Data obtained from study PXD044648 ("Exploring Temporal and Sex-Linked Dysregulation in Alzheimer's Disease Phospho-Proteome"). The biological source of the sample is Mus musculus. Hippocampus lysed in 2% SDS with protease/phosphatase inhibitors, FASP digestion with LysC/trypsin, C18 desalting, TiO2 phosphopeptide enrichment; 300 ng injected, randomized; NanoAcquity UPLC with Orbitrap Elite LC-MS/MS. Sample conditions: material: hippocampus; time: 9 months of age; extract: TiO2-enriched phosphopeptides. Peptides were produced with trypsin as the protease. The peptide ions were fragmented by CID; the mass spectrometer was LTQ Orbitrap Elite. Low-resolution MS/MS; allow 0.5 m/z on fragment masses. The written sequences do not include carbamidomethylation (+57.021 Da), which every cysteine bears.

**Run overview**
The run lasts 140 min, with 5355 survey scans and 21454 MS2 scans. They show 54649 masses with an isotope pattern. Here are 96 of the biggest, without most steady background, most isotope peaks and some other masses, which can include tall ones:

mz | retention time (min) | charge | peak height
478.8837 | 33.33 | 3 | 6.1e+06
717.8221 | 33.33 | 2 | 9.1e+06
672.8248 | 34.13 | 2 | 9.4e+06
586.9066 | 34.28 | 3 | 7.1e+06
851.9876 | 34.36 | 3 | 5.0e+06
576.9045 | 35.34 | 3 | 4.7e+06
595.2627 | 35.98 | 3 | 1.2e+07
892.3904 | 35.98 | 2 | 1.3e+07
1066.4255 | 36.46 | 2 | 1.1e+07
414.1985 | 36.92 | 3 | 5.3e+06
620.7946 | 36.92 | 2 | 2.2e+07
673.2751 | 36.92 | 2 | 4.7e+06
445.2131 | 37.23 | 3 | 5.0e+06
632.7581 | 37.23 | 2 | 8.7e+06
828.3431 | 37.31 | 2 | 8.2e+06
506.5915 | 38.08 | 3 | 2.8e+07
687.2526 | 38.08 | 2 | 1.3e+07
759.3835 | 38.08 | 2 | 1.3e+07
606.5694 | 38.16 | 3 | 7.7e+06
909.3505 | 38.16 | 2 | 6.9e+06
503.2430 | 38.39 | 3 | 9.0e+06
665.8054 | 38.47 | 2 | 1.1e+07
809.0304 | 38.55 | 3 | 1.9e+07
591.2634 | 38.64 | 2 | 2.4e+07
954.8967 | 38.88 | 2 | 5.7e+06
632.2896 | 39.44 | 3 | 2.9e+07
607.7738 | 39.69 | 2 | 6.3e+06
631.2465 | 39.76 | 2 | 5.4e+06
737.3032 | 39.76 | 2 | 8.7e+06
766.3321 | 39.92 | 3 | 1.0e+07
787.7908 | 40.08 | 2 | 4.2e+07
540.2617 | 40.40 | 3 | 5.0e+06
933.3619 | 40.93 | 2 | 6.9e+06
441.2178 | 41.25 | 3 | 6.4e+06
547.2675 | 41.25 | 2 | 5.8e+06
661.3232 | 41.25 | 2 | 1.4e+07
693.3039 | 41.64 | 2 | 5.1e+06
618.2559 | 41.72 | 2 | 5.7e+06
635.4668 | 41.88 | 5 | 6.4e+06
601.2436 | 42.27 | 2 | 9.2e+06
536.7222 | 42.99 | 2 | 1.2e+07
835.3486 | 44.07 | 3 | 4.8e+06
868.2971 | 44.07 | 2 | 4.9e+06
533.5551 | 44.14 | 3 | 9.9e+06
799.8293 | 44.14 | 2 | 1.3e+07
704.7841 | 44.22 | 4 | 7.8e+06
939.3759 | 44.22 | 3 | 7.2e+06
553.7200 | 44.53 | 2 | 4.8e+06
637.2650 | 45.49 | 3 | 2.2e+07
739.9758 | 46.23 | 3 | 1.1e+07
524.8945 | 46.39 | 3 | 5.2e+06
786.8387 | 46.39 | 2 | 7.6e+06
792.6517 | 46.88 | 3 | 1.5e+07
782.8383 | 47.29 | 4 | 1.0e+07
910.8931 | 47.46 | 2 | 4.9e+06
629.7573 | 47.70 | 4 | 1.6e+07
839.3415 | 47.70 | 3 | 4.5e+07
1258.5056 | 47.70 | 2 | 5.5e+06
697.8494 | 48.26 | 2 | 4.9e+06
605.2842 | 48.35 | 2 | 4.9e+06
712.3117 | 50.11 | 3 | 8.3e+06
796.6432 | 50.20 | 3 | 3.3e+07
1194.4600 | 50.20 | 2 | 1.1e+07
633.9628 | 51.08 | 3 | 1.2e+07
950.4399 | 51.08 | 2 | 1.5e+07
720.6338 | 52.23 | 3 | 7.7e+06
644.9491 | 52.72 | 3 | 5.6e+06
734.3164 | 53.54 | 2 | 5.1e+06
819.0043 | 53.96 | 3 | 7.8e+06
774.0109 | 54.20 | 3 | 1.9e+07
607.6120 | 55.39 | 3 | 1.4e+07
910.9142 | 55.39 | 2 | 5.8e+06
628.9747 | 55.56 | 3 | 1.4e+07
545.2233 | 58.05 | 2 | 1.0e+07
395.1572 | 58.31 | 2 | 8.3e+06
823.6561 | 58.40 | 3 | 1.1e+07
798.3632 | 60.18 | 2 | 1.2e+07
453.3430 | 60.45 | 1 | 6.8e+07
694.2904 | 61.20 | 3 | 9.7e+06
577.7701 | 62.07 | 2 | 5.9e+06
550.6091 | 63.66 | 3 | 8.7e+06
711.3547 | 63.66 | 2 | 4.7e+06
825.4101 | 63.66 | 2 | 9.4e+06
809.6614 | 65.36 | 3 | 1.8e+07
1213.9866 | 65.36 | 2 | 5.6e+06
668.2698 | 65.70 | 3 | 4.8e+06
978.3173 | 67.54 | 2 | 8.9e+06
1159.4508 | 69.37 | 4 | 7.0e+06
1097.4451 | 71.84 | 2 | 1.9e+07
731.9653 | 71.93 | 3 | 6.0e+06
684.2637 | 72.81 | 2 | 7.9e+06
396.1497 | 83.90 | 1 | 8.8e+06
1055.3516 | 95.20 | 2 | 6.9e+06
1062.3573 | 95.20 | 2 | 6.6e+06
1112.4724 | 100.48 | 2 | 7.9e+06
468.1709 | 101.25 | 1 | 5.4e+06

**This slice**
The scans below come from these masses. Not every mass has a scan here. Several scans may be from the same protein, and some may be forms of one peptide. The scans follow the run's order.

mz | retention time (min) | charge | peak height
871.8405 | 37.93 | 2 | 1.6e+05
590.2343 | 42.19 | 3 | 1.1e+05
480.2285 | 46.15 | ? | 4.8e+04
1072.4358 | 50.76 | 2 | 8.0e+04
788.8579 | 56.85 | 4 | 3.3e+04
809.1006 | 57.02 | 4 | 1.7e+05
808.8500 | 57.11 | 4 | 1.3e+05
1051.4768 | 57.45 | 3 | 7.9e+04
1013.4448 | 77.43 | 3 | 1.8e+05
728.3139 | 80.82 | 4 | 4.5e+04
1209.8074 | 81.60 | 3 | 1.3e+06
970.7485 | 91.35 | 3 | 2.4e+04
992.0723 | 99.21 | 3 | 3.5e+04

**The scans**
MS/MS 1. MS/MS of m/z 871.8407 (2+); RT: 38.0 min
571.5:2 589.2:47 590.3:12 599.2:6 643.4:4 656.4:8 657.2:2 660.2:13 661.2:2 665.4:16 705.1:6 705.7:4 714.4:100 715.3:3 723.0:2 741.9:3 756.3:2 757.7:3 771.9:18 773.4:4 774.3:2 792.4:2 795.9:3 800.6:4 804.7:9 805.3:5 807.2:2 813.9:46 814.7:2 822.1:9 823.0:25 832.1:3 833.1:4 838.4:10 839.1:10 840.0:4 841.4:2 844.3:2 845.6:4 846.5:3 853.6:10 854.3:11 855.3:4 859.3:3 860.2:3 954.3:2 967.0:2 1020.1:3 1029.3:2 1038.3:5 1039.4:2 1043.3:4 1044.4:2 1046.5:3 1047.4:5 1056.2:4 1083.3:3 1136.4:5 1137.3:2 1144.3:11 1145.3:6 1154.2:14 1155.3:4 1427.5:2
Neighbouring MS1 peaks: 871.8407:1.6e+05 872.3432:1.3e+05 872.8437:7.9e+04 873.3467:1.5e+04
Ion assignments: 589.2 = y5+; 660.2 = y6+ +A; 1043.3 = y9+ +S[Phospho]SE; 1144.3 = y10+ +T; 1427.5 = y13+ +PGE; 714.4 = y13++; 771.9 = y14++ +D; 807.2 = y15++ +A; 599.2 = b6+; 954.3 = b9+ +TS[Phospho]S; 1083.3 = b10+ +E; 1154.2 = b11+ +A; 859.3 = y8-NH3+; 1046.5 = y10-H3PO4+; 665.4 = y13-H3PO4++; 1056.2 = b11-H3PO4+; 1136.4 = b11-H2O+; 839.1 = a8+; 823.0 = precursor-H3PO4++; 590.3 = y5+ 13C; 661.2 = y6+ 13C; 1044.4 = y9+ 13C; 1137.3 = b11-H2O+ 13C; 1145.3 = y10+ 13C; 1155.3 = b11+ 13C
Suggested sequence: EADPGETS[Phospho]SEAPSETR (confidence 0.60); else EADPGETSS[Phospho]EAPSETR (confidence 0.30); else EADPGET[Phospho]SSEAPSETR (confidence 0.05)
Protein: 1-phosphatidylinositol 4,5-bisphosphate phosphodiesterase beta-1 (Plcb1, Q9Z1B3)

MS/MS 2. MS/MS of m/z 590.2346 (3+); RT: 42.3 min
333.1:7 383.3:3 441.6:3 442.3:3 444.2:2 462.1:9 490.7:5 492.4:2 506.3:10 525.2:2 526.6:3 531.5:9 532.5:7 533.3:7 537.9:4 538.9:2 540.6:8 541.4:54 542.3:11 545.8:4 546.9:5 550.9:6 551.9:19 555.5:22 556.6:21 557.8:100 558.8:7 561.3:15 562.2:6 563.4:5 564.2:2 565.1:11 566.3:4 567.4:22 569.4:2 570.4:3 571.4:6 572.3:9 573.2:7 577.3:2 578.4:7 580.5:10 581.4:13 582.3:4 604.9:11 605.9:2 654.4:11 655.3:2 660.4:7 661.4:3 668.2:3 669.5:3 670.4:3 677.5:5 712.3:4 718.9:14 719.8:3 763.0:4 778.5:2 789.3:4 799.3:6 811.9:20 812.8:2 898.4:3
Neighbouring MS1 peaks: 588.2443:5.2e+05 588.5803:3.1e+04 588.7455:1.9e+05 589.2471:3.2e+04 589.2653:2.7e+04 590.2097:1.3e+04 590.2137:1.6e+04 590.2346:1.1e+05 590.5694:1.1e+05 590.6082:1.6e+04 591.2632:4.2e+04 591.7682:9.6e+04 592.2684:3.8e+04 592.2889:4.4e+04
Ion assignments: 333.1 = y3+ +GEK; 462.1 = y4+ +E; 561.3 = y5+ +V; 660.4 = y6+ +V; 789.3 = y7+ +E; 551.9 = y14+++; 604.9 = b10++; 654.4 = b11++ +V; 718.9 = b12++ +E; 811.9 = b14++ +GE; 506.3 = b9-H3PO4++; 763.0 = b14-H3PO4++; 557.8 = precursor-H3PO4+++; 562.2 = y5+ 13C; 661.4 = y6+ 13C
Suggested sequence: DHSSQS[Phospho]EEEVVEGEK (confidence 0.55); else DHS[Phospho]SQSEEEVVEGEK (confidence 0.20); else DHSS[Phospho]QSEEEVVEGEK (confidence 0.20)
Protein: BCL2/adenovirus E1B 19 kDa protein-interacting protein 3-like (Bnip3l, Q9Z2F7)

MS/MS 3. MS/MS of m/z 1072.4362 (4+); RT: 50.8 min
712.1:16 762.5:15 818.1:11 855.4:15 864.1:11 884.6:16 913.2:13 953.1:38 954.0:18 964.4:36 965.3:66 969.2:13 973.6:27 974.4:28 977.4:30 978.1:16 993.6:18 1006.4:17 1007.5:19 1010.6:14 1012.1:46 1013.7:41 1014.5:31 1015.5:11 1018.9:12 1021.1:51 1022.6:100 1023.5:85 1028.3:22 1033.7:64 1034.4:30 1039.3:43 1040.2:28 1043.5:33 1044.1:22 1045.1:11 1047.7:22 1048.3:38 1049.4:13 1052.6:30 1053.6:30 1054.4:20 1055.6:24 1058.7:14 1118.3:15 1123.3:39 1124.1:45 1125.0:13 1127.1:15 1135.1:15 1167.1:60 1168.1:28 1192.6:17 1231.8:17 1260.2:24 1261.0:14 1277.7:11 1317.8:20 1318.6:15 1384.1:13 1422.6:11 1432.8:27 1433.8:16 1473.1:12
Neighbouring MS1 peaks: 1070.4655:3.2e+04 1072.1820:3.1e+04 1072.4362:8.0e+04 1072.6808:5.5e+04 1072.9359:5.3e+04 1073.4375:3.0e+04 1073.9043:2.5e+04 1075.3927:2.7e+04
Ion assignments: 1055.6 = y8+; 953.1 = y16++; 1010.6 = y17++ +D; 1123.3 = y19++ +PE; 1167.1 = y20++ +S; 1260.2 = y22++ +GE; 1317.8 = y23++ +D; 1432.8 = y25++ +TE; 993.6 = b9+; 1422.6 = b13+; 712.1 = b13++; 762.5 = b14++ +T; 884.6 = b16++ +ED; 1021.1 = b19++ +GES; 1012.1 = b19-H2O++
Suggested sequence: HQPGQESTQQSDVTEDGESPEDPS[Phospho]GTEGQLS[Phospho]EEEKPEK selected as M+1 (confidence 0.55); else HQPGQESTQQSDVTEDGESPEDPSGT[Phospho]EGQLS[Phospho]EEEKPEK selected as M+1 (confidence 0.15); else HQPGQESTQQSDVTEDGESPEDPS[Phospho]GT[Phospho]EGQLSEEEKPEK selected as M+1 (confidence 0.10); else HQPGQESTQQSDVTEDGES[Phospho]PEDPSGTEGQLS[Phospho]EEEKPEK selected as M+1 (confidence 0.05)
Protein: Seipin (Bscl2, Q9Z2E9)

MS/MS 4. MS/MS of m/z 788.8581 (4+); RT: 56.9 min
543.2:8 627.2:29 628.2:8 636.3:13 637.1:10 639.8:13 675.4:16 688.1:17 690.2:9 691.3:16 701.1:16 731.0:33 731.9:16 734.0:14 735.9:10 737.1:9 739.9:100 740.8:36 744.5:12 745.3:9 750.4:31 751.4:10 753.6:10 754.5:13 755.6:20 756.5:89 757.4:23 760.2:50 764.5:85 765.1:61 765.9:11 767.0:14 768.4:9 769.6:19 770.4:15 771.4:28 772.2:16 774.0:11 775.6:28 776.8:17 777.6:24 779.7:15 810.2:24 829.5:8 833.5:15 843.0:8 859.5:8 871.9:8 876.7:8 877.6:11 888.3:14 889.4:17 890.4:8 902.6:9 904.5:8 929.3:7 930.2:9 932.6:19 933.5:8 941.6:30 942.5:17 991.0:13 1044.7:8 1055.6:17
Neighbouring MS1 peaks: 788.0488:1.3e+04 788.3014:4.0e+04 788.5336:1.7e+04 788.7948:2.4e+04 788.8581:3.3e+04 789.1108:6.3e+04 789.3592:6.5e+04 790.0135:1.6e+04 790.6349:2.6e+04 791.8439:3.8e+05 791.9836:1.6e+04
Ion assignments: 627.2 = y5+; 833.5 = y15++; 941.6 = y17++ +ES; 991.0 = y18++ +V; 1044.7 = b11+; 701.1 = b15++; 744.5 = b16++ +S; 902.6 = b19++ +TSQ; 829.5 = b18-H2O++; 764.5 = precursor-H3PO4++++; 628.2 = y5+ 13C
Suggested sequence: KAEGATLSNATGAVESTSQAGDRGS[Phospho]VSSYDR (confidence 0.50); else KAEGATLSNATGAVESTSQAGDRGSVSS[Phospho]YDR (confidence 0.15); else KAEGATLSNATGAVESTSQAGDRGSVS[Phospho]SYDR (confidence 0.15); else KAEGATLSNATGAVESTSQAGDRGSVSSY[Phospho]DR (confidence 0.10)
Protein: Protein kinase C and casein kinase substrate in neurons protein 1 (Pacsin1, Q61644)

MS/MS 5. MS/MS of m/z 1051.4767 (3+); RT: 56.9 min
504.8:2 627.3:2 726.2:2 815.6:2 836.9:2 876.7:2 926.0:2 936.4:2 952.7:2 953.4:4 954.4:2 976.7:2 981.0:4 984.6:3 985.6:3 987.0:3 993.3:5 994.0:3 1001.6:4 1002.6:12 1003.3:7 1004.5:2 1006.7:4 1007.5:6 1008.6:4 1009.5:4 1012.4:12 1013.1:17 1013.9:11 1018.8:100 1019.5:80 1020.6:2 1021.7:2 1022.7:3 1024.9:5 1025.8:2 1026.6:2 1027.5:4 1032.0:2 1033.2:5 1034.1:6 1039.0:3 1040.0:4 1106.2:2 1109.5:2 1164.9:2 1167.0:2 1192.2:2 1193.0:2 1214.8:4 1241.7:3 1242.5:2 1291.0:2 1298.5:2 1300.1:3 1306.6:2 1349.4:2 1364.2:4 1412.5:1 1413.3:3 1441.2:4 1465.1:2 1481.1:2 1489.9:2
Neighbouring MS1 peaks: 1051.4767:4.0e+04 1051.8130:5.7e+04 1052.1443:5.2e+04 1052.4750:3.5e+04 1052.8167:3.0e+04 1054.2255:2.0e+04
Ion assignments: 726.2 = y6+; 1241.7 = y24++; 504.8 = y9-H3PO4++; 1027.5 = b11-NH3+; 1214.8 = b26-H3PO4++; 1018.8 = precursor-H3PO4+++
Suggested sequence: KAEGATLSNATGAVESTSQAGDRGS[Phospho]VSSYDR (confidence 0.30); else KAEGATLS[Phospho]NATGAVESTSQAGDRGSVSSYDR (confidence 0.25); else KAEGATLSNATGAVES[Phospho]TSQAGDRGSVSSYDR (confidence 0.10); else KAEGATLSNAT[Phospho]GAVESTSQAGDRGSVSSYDR (confidence 0.10)
Protein: Protein kinase C and casein kinase substrate in neurons protein 1 (Pacsin1, Q61644), if the peptide is right

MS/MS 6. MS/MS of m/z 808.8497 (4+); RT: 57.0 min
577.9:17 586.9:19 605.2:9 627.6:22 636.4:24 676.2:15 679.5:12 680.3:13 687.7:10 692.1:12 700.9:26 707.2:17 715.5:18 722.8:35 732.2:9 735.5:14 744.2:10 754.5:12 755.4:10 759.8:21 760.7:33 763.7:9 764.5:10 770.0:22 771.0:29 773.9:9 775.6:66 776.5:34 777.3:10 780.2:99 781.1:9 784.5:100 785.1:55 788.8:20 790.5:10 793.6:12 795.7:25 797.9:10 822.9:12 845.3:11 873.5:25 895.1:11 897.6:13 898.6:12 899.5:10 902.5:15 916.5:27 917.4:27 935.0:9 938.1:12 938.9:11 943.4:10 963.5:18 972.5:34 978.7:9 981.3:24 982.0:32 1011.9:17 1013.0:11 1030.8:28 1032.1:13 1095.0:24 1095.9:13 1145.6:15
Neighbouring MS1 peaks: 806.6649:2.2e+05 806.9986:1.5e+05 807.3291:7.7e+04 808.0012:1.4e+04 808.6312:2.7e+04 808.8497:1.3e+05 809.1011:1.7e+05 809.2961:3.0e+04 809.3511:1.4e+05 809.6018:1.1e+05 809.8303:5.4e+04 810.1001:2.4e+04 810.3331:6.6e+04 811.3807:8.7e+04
Ion assignments: 707.2 = y5+; 873.5 = y15++; 1095.0 = y20++; 1145.6 = y21++ +T; 943.4 = b10+; 586.9 = b13++ +TGA; 636.4 = b14++ +V; 700.9 = b15++ +E; 902.5 = b19++; 938.1 = b20++ +A; 784.5 = precursor-H3PO4++++
Suggested sequence: KAEGATLSNATGAVESTSQAGDRGS[Phospho]VSS[Phospho]YDR (confidence 0.35); else KAEGATLSNATGAVESTSQAGDRGS[Phospho]VS[Phospho]SYDR (confidence 0.25); else KAEGATLSNATGAVESTSQAGDRGSVS[Phospho]S[Phospho]YDR (confidence 0.10); else KAEGATLSNATGAVESTSQAGDRGS[Phospho]VSSY[Phospho]DR (confidence 0.05)
Protein: Protein kinase C and casein kinase substrate in neurons protein 1 (Pacsin1, Q61644), if the peptide is right

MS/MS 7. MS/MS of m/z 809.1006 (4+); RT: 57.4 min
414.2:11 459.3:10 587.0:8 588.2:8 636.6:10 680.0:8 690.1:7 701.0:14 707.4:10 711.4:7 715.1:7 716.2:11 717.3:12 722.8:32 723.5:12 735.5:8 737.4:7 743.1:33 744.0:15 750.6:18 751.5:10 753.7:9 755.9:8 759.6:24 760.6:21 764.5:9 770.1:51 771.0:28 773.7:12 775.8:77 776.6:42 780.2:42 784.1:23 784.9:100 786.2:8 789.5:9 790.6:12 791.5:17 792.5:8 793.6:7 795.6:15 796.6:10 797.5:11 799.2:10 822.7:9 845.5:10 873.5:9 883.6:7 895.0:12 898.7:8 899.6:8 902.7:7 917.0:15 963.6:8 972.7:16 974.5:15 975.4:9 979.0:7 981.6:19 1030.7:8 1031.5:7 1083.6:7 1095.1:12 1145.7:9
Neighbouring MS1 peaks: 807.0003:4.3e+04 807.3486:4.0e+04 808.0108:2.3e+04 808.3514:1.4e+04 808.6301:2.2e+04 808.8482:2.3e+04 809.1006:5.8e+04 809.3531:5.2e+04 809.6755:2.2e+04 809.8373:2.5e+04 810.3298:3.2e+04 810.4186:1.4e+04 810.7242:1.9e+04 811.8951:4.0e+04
Ion assignments: 707.4 = y5+; 680.0 = y11++; 873.5 = y15++; 917.0 = y16++ +S; 981.6 = y17++ +E; 711.4 = y19+++ +AV; 1095.1 = y20++ +G; 1145.7 = y21++ +T; 587.0 = b13++; 636.6 = b14++ +V; 701.0 = b15++ +E; 902.7 = b19++; 690.1 = y5-NH3+; 1083.6 = b12-H2O+
Suggested sequence: KAEGATLSNATGAVESTSQAGDRGS[Phospho]VSS[Phospho]YDR selected as M+1 (confidence 0.20); else KAEGATLSNATGAVESTSQAGDRGS[Phospho]VS[Phospho]SYDR selected as M+1 (confidence 0.15); else KAEGATLSNATGAVESTS[Phospho]QAGDRGSVSS[Phospho]YDR selected as M+1 (confidence 0.05); else KAEGATLSNATGAVESTSQAGDRGSVS[Phospho]S[Phospho]YDR selected as M+1 (confidence 0.05)
Protein: Protein kinase C and casein kinase substrate in neurons protein 1 (Pacsin1, Q61644), if the peptide is right

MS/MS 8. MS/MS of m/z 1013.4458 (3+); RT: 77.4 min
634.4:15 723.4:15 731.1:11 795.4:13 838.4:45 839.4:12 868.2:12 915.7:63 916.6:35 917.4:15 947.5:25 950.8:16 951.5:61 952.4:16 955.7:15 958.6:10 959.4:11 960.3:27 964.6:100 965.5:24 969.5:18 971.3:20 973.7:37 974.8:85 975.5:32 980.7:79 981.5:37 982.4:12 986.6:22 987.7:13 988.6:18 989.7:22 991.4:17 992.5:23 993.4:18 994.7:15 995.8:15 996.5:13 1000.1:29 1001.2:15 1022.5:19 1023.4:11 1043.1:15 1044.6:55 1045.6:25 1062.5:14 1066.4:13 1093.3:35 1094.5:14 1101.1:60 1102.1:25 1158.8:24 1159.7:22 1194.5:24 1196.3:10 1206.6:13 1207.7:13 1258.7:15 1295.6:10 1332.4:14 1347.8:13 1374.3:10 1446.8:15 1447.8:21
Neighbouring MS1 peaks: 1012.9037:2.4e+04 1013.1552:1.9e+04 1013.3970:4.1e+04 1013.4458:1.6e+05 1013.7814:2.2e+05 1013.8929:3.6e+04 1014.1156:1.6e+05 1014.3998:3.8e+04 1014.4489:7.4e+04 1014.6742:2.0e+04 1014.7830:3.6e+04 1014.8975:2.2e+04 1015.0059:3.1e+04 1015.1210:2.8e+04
Ion assignments: 723.4 = y6+; 838.4 = y7+ +D; 951.5 = y8+ +L; 1022.5 = y9+ +A; 1093.3 = y10+ +A; 1206.6 = y11+ +L; 1066.4 = y20++; 1347.8 = y25++; 731.1 = b14++; 795.4 = b15++ +E; 973.7 = b18++ +QDL; 1044.6 = b20++ +AA; 1101.1 = b21++ +L; 1158.8 = b22++ +D; 1258.7 = b24++ +AE; 1332.4 = b25++ +M[Oxidation]; 947.5 = b9-H3PO4+; 868.2 = b17-H3PO4++; 1000.1 = b19-H2O++; 1446.8 = b27++ or y27-H2O++; 980.7 = precursor-H3PO4+++; 839.4 = y7+ 13C; 952.4 = y8+ 13C; 1023.4 = y9+ 13C; 1207.7 = y11+ 13C
Suggested sequence: KSEPSS[Phospho]PDHGSSAIEQDLAALDAEM[Oxidation]TQK (confidence 0.55); else KSEPS[Phospho]SPDHGSSAIEQDLAALDAEM[Oxidation]TQK (confidence 0.15); else KSEPSSPDHGSS[Phospho]AIEQDLAALDAEM[Oxidation]TQK (confidence 0.10); else KSEPSSPDHGS[Phospho]SAIEQDLAALDAEM[Oxidation]TQK (confidence 0.10)
Protein: 1-phosphatidylinositol 4,5-bisphosphate phosphodiesterase beta-1 (Plcb1, Q9Z1B3)

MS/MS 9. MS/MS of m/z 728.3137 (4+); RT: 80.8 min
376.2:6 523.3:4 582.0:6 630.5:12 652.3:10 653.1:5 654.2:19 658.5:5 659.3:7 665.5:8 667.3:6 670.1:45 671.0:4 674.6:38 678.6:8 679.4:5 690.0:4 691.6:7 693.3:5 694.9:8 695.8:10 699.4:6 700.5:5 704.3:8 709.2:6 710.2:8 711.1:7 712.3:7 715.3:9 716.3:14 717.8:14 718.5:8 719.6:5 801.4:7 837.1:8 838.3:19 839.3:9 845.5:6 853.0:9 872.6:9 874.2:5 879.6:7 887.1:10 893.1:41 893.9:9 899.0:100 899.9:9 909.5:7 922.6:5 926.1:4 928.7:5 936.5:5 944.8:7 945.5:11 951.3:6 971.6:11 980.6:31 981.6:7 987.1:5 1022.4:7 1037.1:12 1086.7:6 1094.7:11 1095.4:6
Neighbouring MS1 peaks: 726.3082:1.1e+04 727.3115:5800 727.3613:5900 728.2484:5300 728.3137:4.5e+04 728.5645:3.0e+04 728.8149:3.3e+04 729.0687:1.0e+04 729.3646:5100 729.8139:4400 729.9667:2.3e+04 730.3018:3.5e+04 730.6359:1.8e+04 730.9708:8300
Ion assignments: 376.2 = y3+ +TQK; 523.3 = y4+ +M[Oxidation]; 652.3 = y5+ +E; 838.3 = y7+ +DA; 951.3 = y8+ +L; 1022.4 = y9+ +A; 899.0 = y25+++; 853.0 = b16++; 980.6 = b19++ +LAA; 1037.1 = b20++ +L; 1094.7 = b21++ +D; 716.3 = y13-H2O++; 971.6 = b19-H2O++; 653.1 = y5+ 13C; 839.3 = y7+ 13C
Suggested sequence: SEPSS[Phospho]PDHGSSAIEQDLAALDAEM[Oxidation]TQK (confidence 0.40); else S[Phospho]EPSSPDHGSSAIEQDLAALDAEM[Oxidation]TQK (confidence 0.20); else SEPSSPDHGSS[Phospho]AIEQDLAALDAEM[Oxidation]TQK (confidence 0.15); else SEPS[Phospho]SPDHGSSAIEQDLAALDAEM[Oxidation]TQK (confidence 0.10)
Protein: 1-phosphatidylinositol 4,5-bisphosphate phosphodiesterase beta-1 (Plcb1, Q9Z1B3)

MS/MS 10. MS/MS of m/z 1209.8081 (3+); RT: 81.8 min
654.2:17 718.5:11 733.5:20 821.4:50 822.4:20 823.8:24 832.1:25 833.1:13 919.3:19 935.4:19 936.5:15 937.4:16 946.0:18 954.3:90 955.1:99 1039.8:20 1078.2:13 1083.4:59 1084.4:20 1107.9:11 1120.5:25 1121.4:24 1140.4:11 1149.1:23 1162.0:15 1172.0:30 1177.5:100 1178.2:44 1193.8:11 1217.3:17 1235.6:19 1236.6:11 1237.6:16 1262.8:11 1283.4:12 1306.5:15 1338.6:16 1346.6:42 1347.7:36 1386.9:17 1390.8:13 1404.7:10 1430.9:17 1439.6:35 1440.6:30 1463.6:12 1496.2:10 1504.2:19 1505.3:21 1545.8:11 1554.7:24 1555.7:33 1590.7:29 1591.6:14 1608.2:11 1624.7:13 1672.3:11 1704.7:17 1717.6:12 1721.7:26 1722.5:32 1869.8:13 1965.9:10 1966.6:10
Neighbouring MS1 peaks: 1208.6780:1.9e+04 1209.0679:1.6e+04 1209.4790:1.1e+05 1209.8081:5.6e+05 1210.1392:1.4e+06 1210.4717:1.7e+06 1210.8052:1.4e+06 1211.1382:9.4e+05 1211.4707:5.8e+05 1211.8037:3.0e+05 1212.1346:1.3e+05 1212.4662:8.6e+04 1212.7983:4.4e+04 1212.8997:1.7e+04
Ion assignments: 821.4 = y7+; 935.4 = y8+ +N; 1120.5 = y11+ +GGA; 832.1 = y17++; 954.3 = y19++ +PF; 1039.8 = y21++ +GN; 1083.4 = y22++ +S; 937.4 = b8+; 1463.6 = b12+; 1965.9 = b17+; 1162.0 = b21++; 1283.4 = b24++ +ANG; 1590.7 = b30++; 1505.3 = y29-H3PO4++; 919.3 = b8-H2O+; 1704.7 = b15-NH3+; 1306.5 = a11+; 1262.8 = y25++ or b25-H3PO4++; 1721.7 = b15+ or y32++; 1177.5 = precursor-H3PO4+++; 822.4 = y7+ 13C; 936.5 = y8+ 13C
Suggested sequence: GQTYATEWS[Phospho]DDESGNPFGGNEANGGANPFEDDAK (confidence 0.65); else GQTYAT[Phospho]EWSDDESGNPFGGNEANGGANPFEDDAK (confidence 0.10); else GQT[Phospho]YATEWSDDESGNPFGGNEANGGANPFEDDAK (confidence 0.10); else GQTYATEWSDDES[Phospho]GNPFGGNEANGGANPFEDDAK (confidence 0.05)
Protein: Protein kinase C and casein kinase substrate in neurons protein 1 (Pacsin1, Q61644)

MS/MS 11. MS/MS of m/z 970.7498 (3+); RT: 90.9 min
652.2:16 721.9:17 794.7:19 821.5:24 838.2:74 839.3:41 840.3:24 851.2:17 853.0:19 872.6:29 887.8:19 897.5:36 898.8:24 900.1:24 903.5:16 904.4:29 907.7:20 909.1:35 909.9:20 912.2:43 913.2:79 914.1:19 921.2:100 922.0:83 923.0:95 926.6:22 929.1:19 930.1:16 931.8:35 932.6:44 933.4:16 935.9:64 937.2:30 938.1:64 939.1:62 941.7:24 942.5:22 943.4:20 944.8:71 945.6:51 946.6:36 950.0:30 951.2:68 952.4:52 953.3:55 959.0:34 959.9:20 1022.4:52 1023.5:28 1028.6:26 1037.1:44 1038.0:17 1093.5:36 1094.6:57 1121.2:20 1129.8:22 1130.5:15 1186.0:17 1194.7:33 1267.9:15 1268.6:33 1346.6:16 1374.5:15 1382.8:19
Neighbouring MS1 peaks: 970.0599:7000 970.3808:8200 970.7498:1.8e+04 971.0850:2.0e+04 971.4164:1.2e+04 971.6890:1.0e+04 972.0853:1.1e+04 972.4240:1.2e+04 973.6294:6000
Ion assignments: 652.2 = y5+; 838.2 = y7+ +DA; 951.2 = y8+ +L; 1022.4 = y9+ +A; 1093.5 = y10+ +A; 898.8 = y25+++; 853.0 = b16++; 944.8 = b18++ +LA; 1037.1 = b20++ +AL; 1094.6 = b21++ +D; 1129.8 = b22++ +A; 1194.7 = b23++ +E; 1267.9 = b24++ +M[Oxidation]; 1382.8 = b26++ +TQ; 909.1 = b17++ or y26-H3PO4+++; 938.1 = precursor-H3PO4+++; 839.3 = y7+ 13C; 952.4 = y8+ 13C; 1023.5 = y9+ 13C
Suggested sequence: SEPSS[Phospho]PDHGSSAIEQDLAALDAEM[Oxidation]TQK (confidence 0.50); else SEPS[Phospho]SPDHGSSAIEQDLAALDAEM[Oxidation]TQK (confidence 0.15); else S[Phospho]EPSSPDHGSSAIEQDLAALDAEM[Oxidation]TQK (confidence 0.10)
Protein: 1-phosphatidylinositol 4,5-bisphosphate phosphodiesterase beta-1 (Plcb1, Q9Z1B3), if the peptide is right

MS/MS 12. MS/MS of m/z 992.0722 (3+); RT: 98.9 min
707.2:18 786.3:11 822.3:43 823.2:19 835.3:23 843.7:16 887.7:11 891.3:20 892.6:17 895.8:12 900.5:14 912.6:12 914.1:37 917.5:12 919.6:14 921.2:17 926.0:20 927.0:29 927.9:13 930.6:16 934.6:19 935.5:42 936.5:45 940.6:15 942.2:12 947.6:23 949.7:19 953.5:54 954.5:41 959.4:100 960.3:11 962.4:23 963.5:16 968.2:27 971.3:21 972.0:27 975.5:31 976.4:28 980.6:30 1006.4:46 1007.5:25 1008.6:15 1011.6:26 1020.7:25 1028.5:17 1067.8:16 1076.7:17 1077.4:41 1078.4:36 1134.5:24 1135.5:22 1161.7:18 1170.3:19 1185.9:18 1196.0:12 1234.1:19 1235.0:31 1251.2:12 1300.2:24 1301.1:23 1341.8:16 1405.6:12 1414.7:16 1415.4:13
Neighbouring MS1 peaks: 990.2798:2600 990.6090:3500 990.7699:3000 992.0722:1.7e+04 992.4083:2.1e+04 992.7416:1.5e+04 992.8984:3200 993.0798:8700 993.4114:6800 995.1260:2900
Ion assignments: 822.3 = y7+; 935.5 = y8+ +L; 1006.4 = y9+ +A; 1077.4 = y10+ +A; 835.3 = b15++; 1134.5 = b21++; 1300.2 = b24++ +AEM; 1414.7 = b26++ +TQ; 980.6 = y19-H3PO4++; 786.3 = b15-H3PO4++; 843.7 = b16-H3PO4++; 900.5 = b17-H3PO4++; 1251.2 = b24-H3PO4++; 707.2 = y6+ or b13++; 1020.7 = b19++ or y19-H2O++; 959.4 = precursor-H3PO4+++; 823.2 = y7+ 13C; 1007.5 = y9+ 13C
Suggested sequence: SEPSS[Phospho]PDHGSS[Phospho]AIEQDLAALDAEMTQK (confidence 0.25); else SEPS[Phospho]S[Phospho]PDHGSSAIEQDLAALDAEMTQK (confidence 0.25); else SEPSS[Phospho]PDHGS[Phospho]SAIEQDLAALDAEMTQK (confidence 0.15); else SEPS[Phospho]SPDHGSS[Phospho]AIEQDLAALDAEMTQK (confidence 0.10)
Protein: 1-phosphatidylinositol 4,5-bisphosphate phosphodiesterase beta-1 (Plcb1, Q9Z1B3), if the peptide is right

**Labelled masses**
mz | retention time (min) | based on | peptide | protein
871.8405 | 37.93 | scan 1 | EADPGETS[Phospho]SEAPSETR (site uncertain) | Plcb1
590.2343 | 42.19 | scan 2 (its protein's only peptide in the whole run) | DHSSQS[Phospho]EEEVVEGEK (site uncertain) | Bnip3l (rests on one peptide)
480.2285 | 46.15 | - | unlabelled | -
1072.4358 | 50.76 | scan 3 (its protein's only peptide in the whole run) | HQPGQESTQQSDVTEDGESPEDPS[Phospho]GTEGQLS[Phospho]EEEKPEK selected as M+1 (site uncertain) | Bscl2 (rests on one peptide)
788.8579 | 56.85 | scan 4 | KAEGATLSNATGAVESTSQAGDRGS[Phospho]VSSYDR (site uncertain) | Pacsin1
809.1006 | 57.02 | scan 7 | KAEGATLSNATGAVESTSQAGDRGS[Phospho]VSS[Phospho]YDR selected as M+1 (only a guess) | Pacsin1, if the peptide is right
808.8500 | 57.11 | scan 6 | KAEGATLSNATGAVESTSQAGDRGS[Phospho]VSS[Phospho]YDR (only a guess) | Pacsin1, if the peptide is right
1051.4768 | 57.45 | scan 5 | KAEGATLSNATGAVESTSQAGDRGS[Phospho]VSSYDR (only a guess) | Pacsin1, if the peptide is right
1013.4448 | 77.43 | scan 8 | KSEPSS[Phospho]PDHGSSAIEQDLAALDAEM[Oxidation]TQK (site uncertain) | Plcb1
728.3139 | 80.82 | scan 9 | SEPSS[Phospho]PDHGSSAIEQDLAALDAEM[Oxidation]TQK (site uncertain) | Plcb1
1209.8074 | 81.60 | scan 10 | GQTYATEWS[Phospho]DDESGNPFGGNEANGGANPFEDDAK (site uncertain) | Pacsin1
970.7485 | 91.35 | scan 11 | SEPSS[Phospho]PDHGSSAIEQDLAALDAEM[Oxidation]TQK (uncertain) | Plcb1, if the peptide is right
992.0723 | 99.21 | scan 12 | SEPSS[Phospho]PDHGSS[Phospho]AIEQDLAALDAEMTQK (only a guess) | Plcb1, if the peptide is right

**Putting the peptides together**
- Scans 1, 8 and 9: 3 peptides of 1-phosphatidylinositol 4,5-bisphosphate phosphodiesterase beta-1 (Plcb1, Q9Z1B3). These scans cover residues 841-856 and 977-1004 of its 1216 residues. Scans 11 and 12 may belong here too.
- Scans 4 and 10: 2 peptides of Protein kinase C and casein kinase substrate in neurons protein 1 (Pacsin1, Q61644). These scans cover residues 319-383 of its 441 residues. Scans 5, 6 and 7 may belong here too.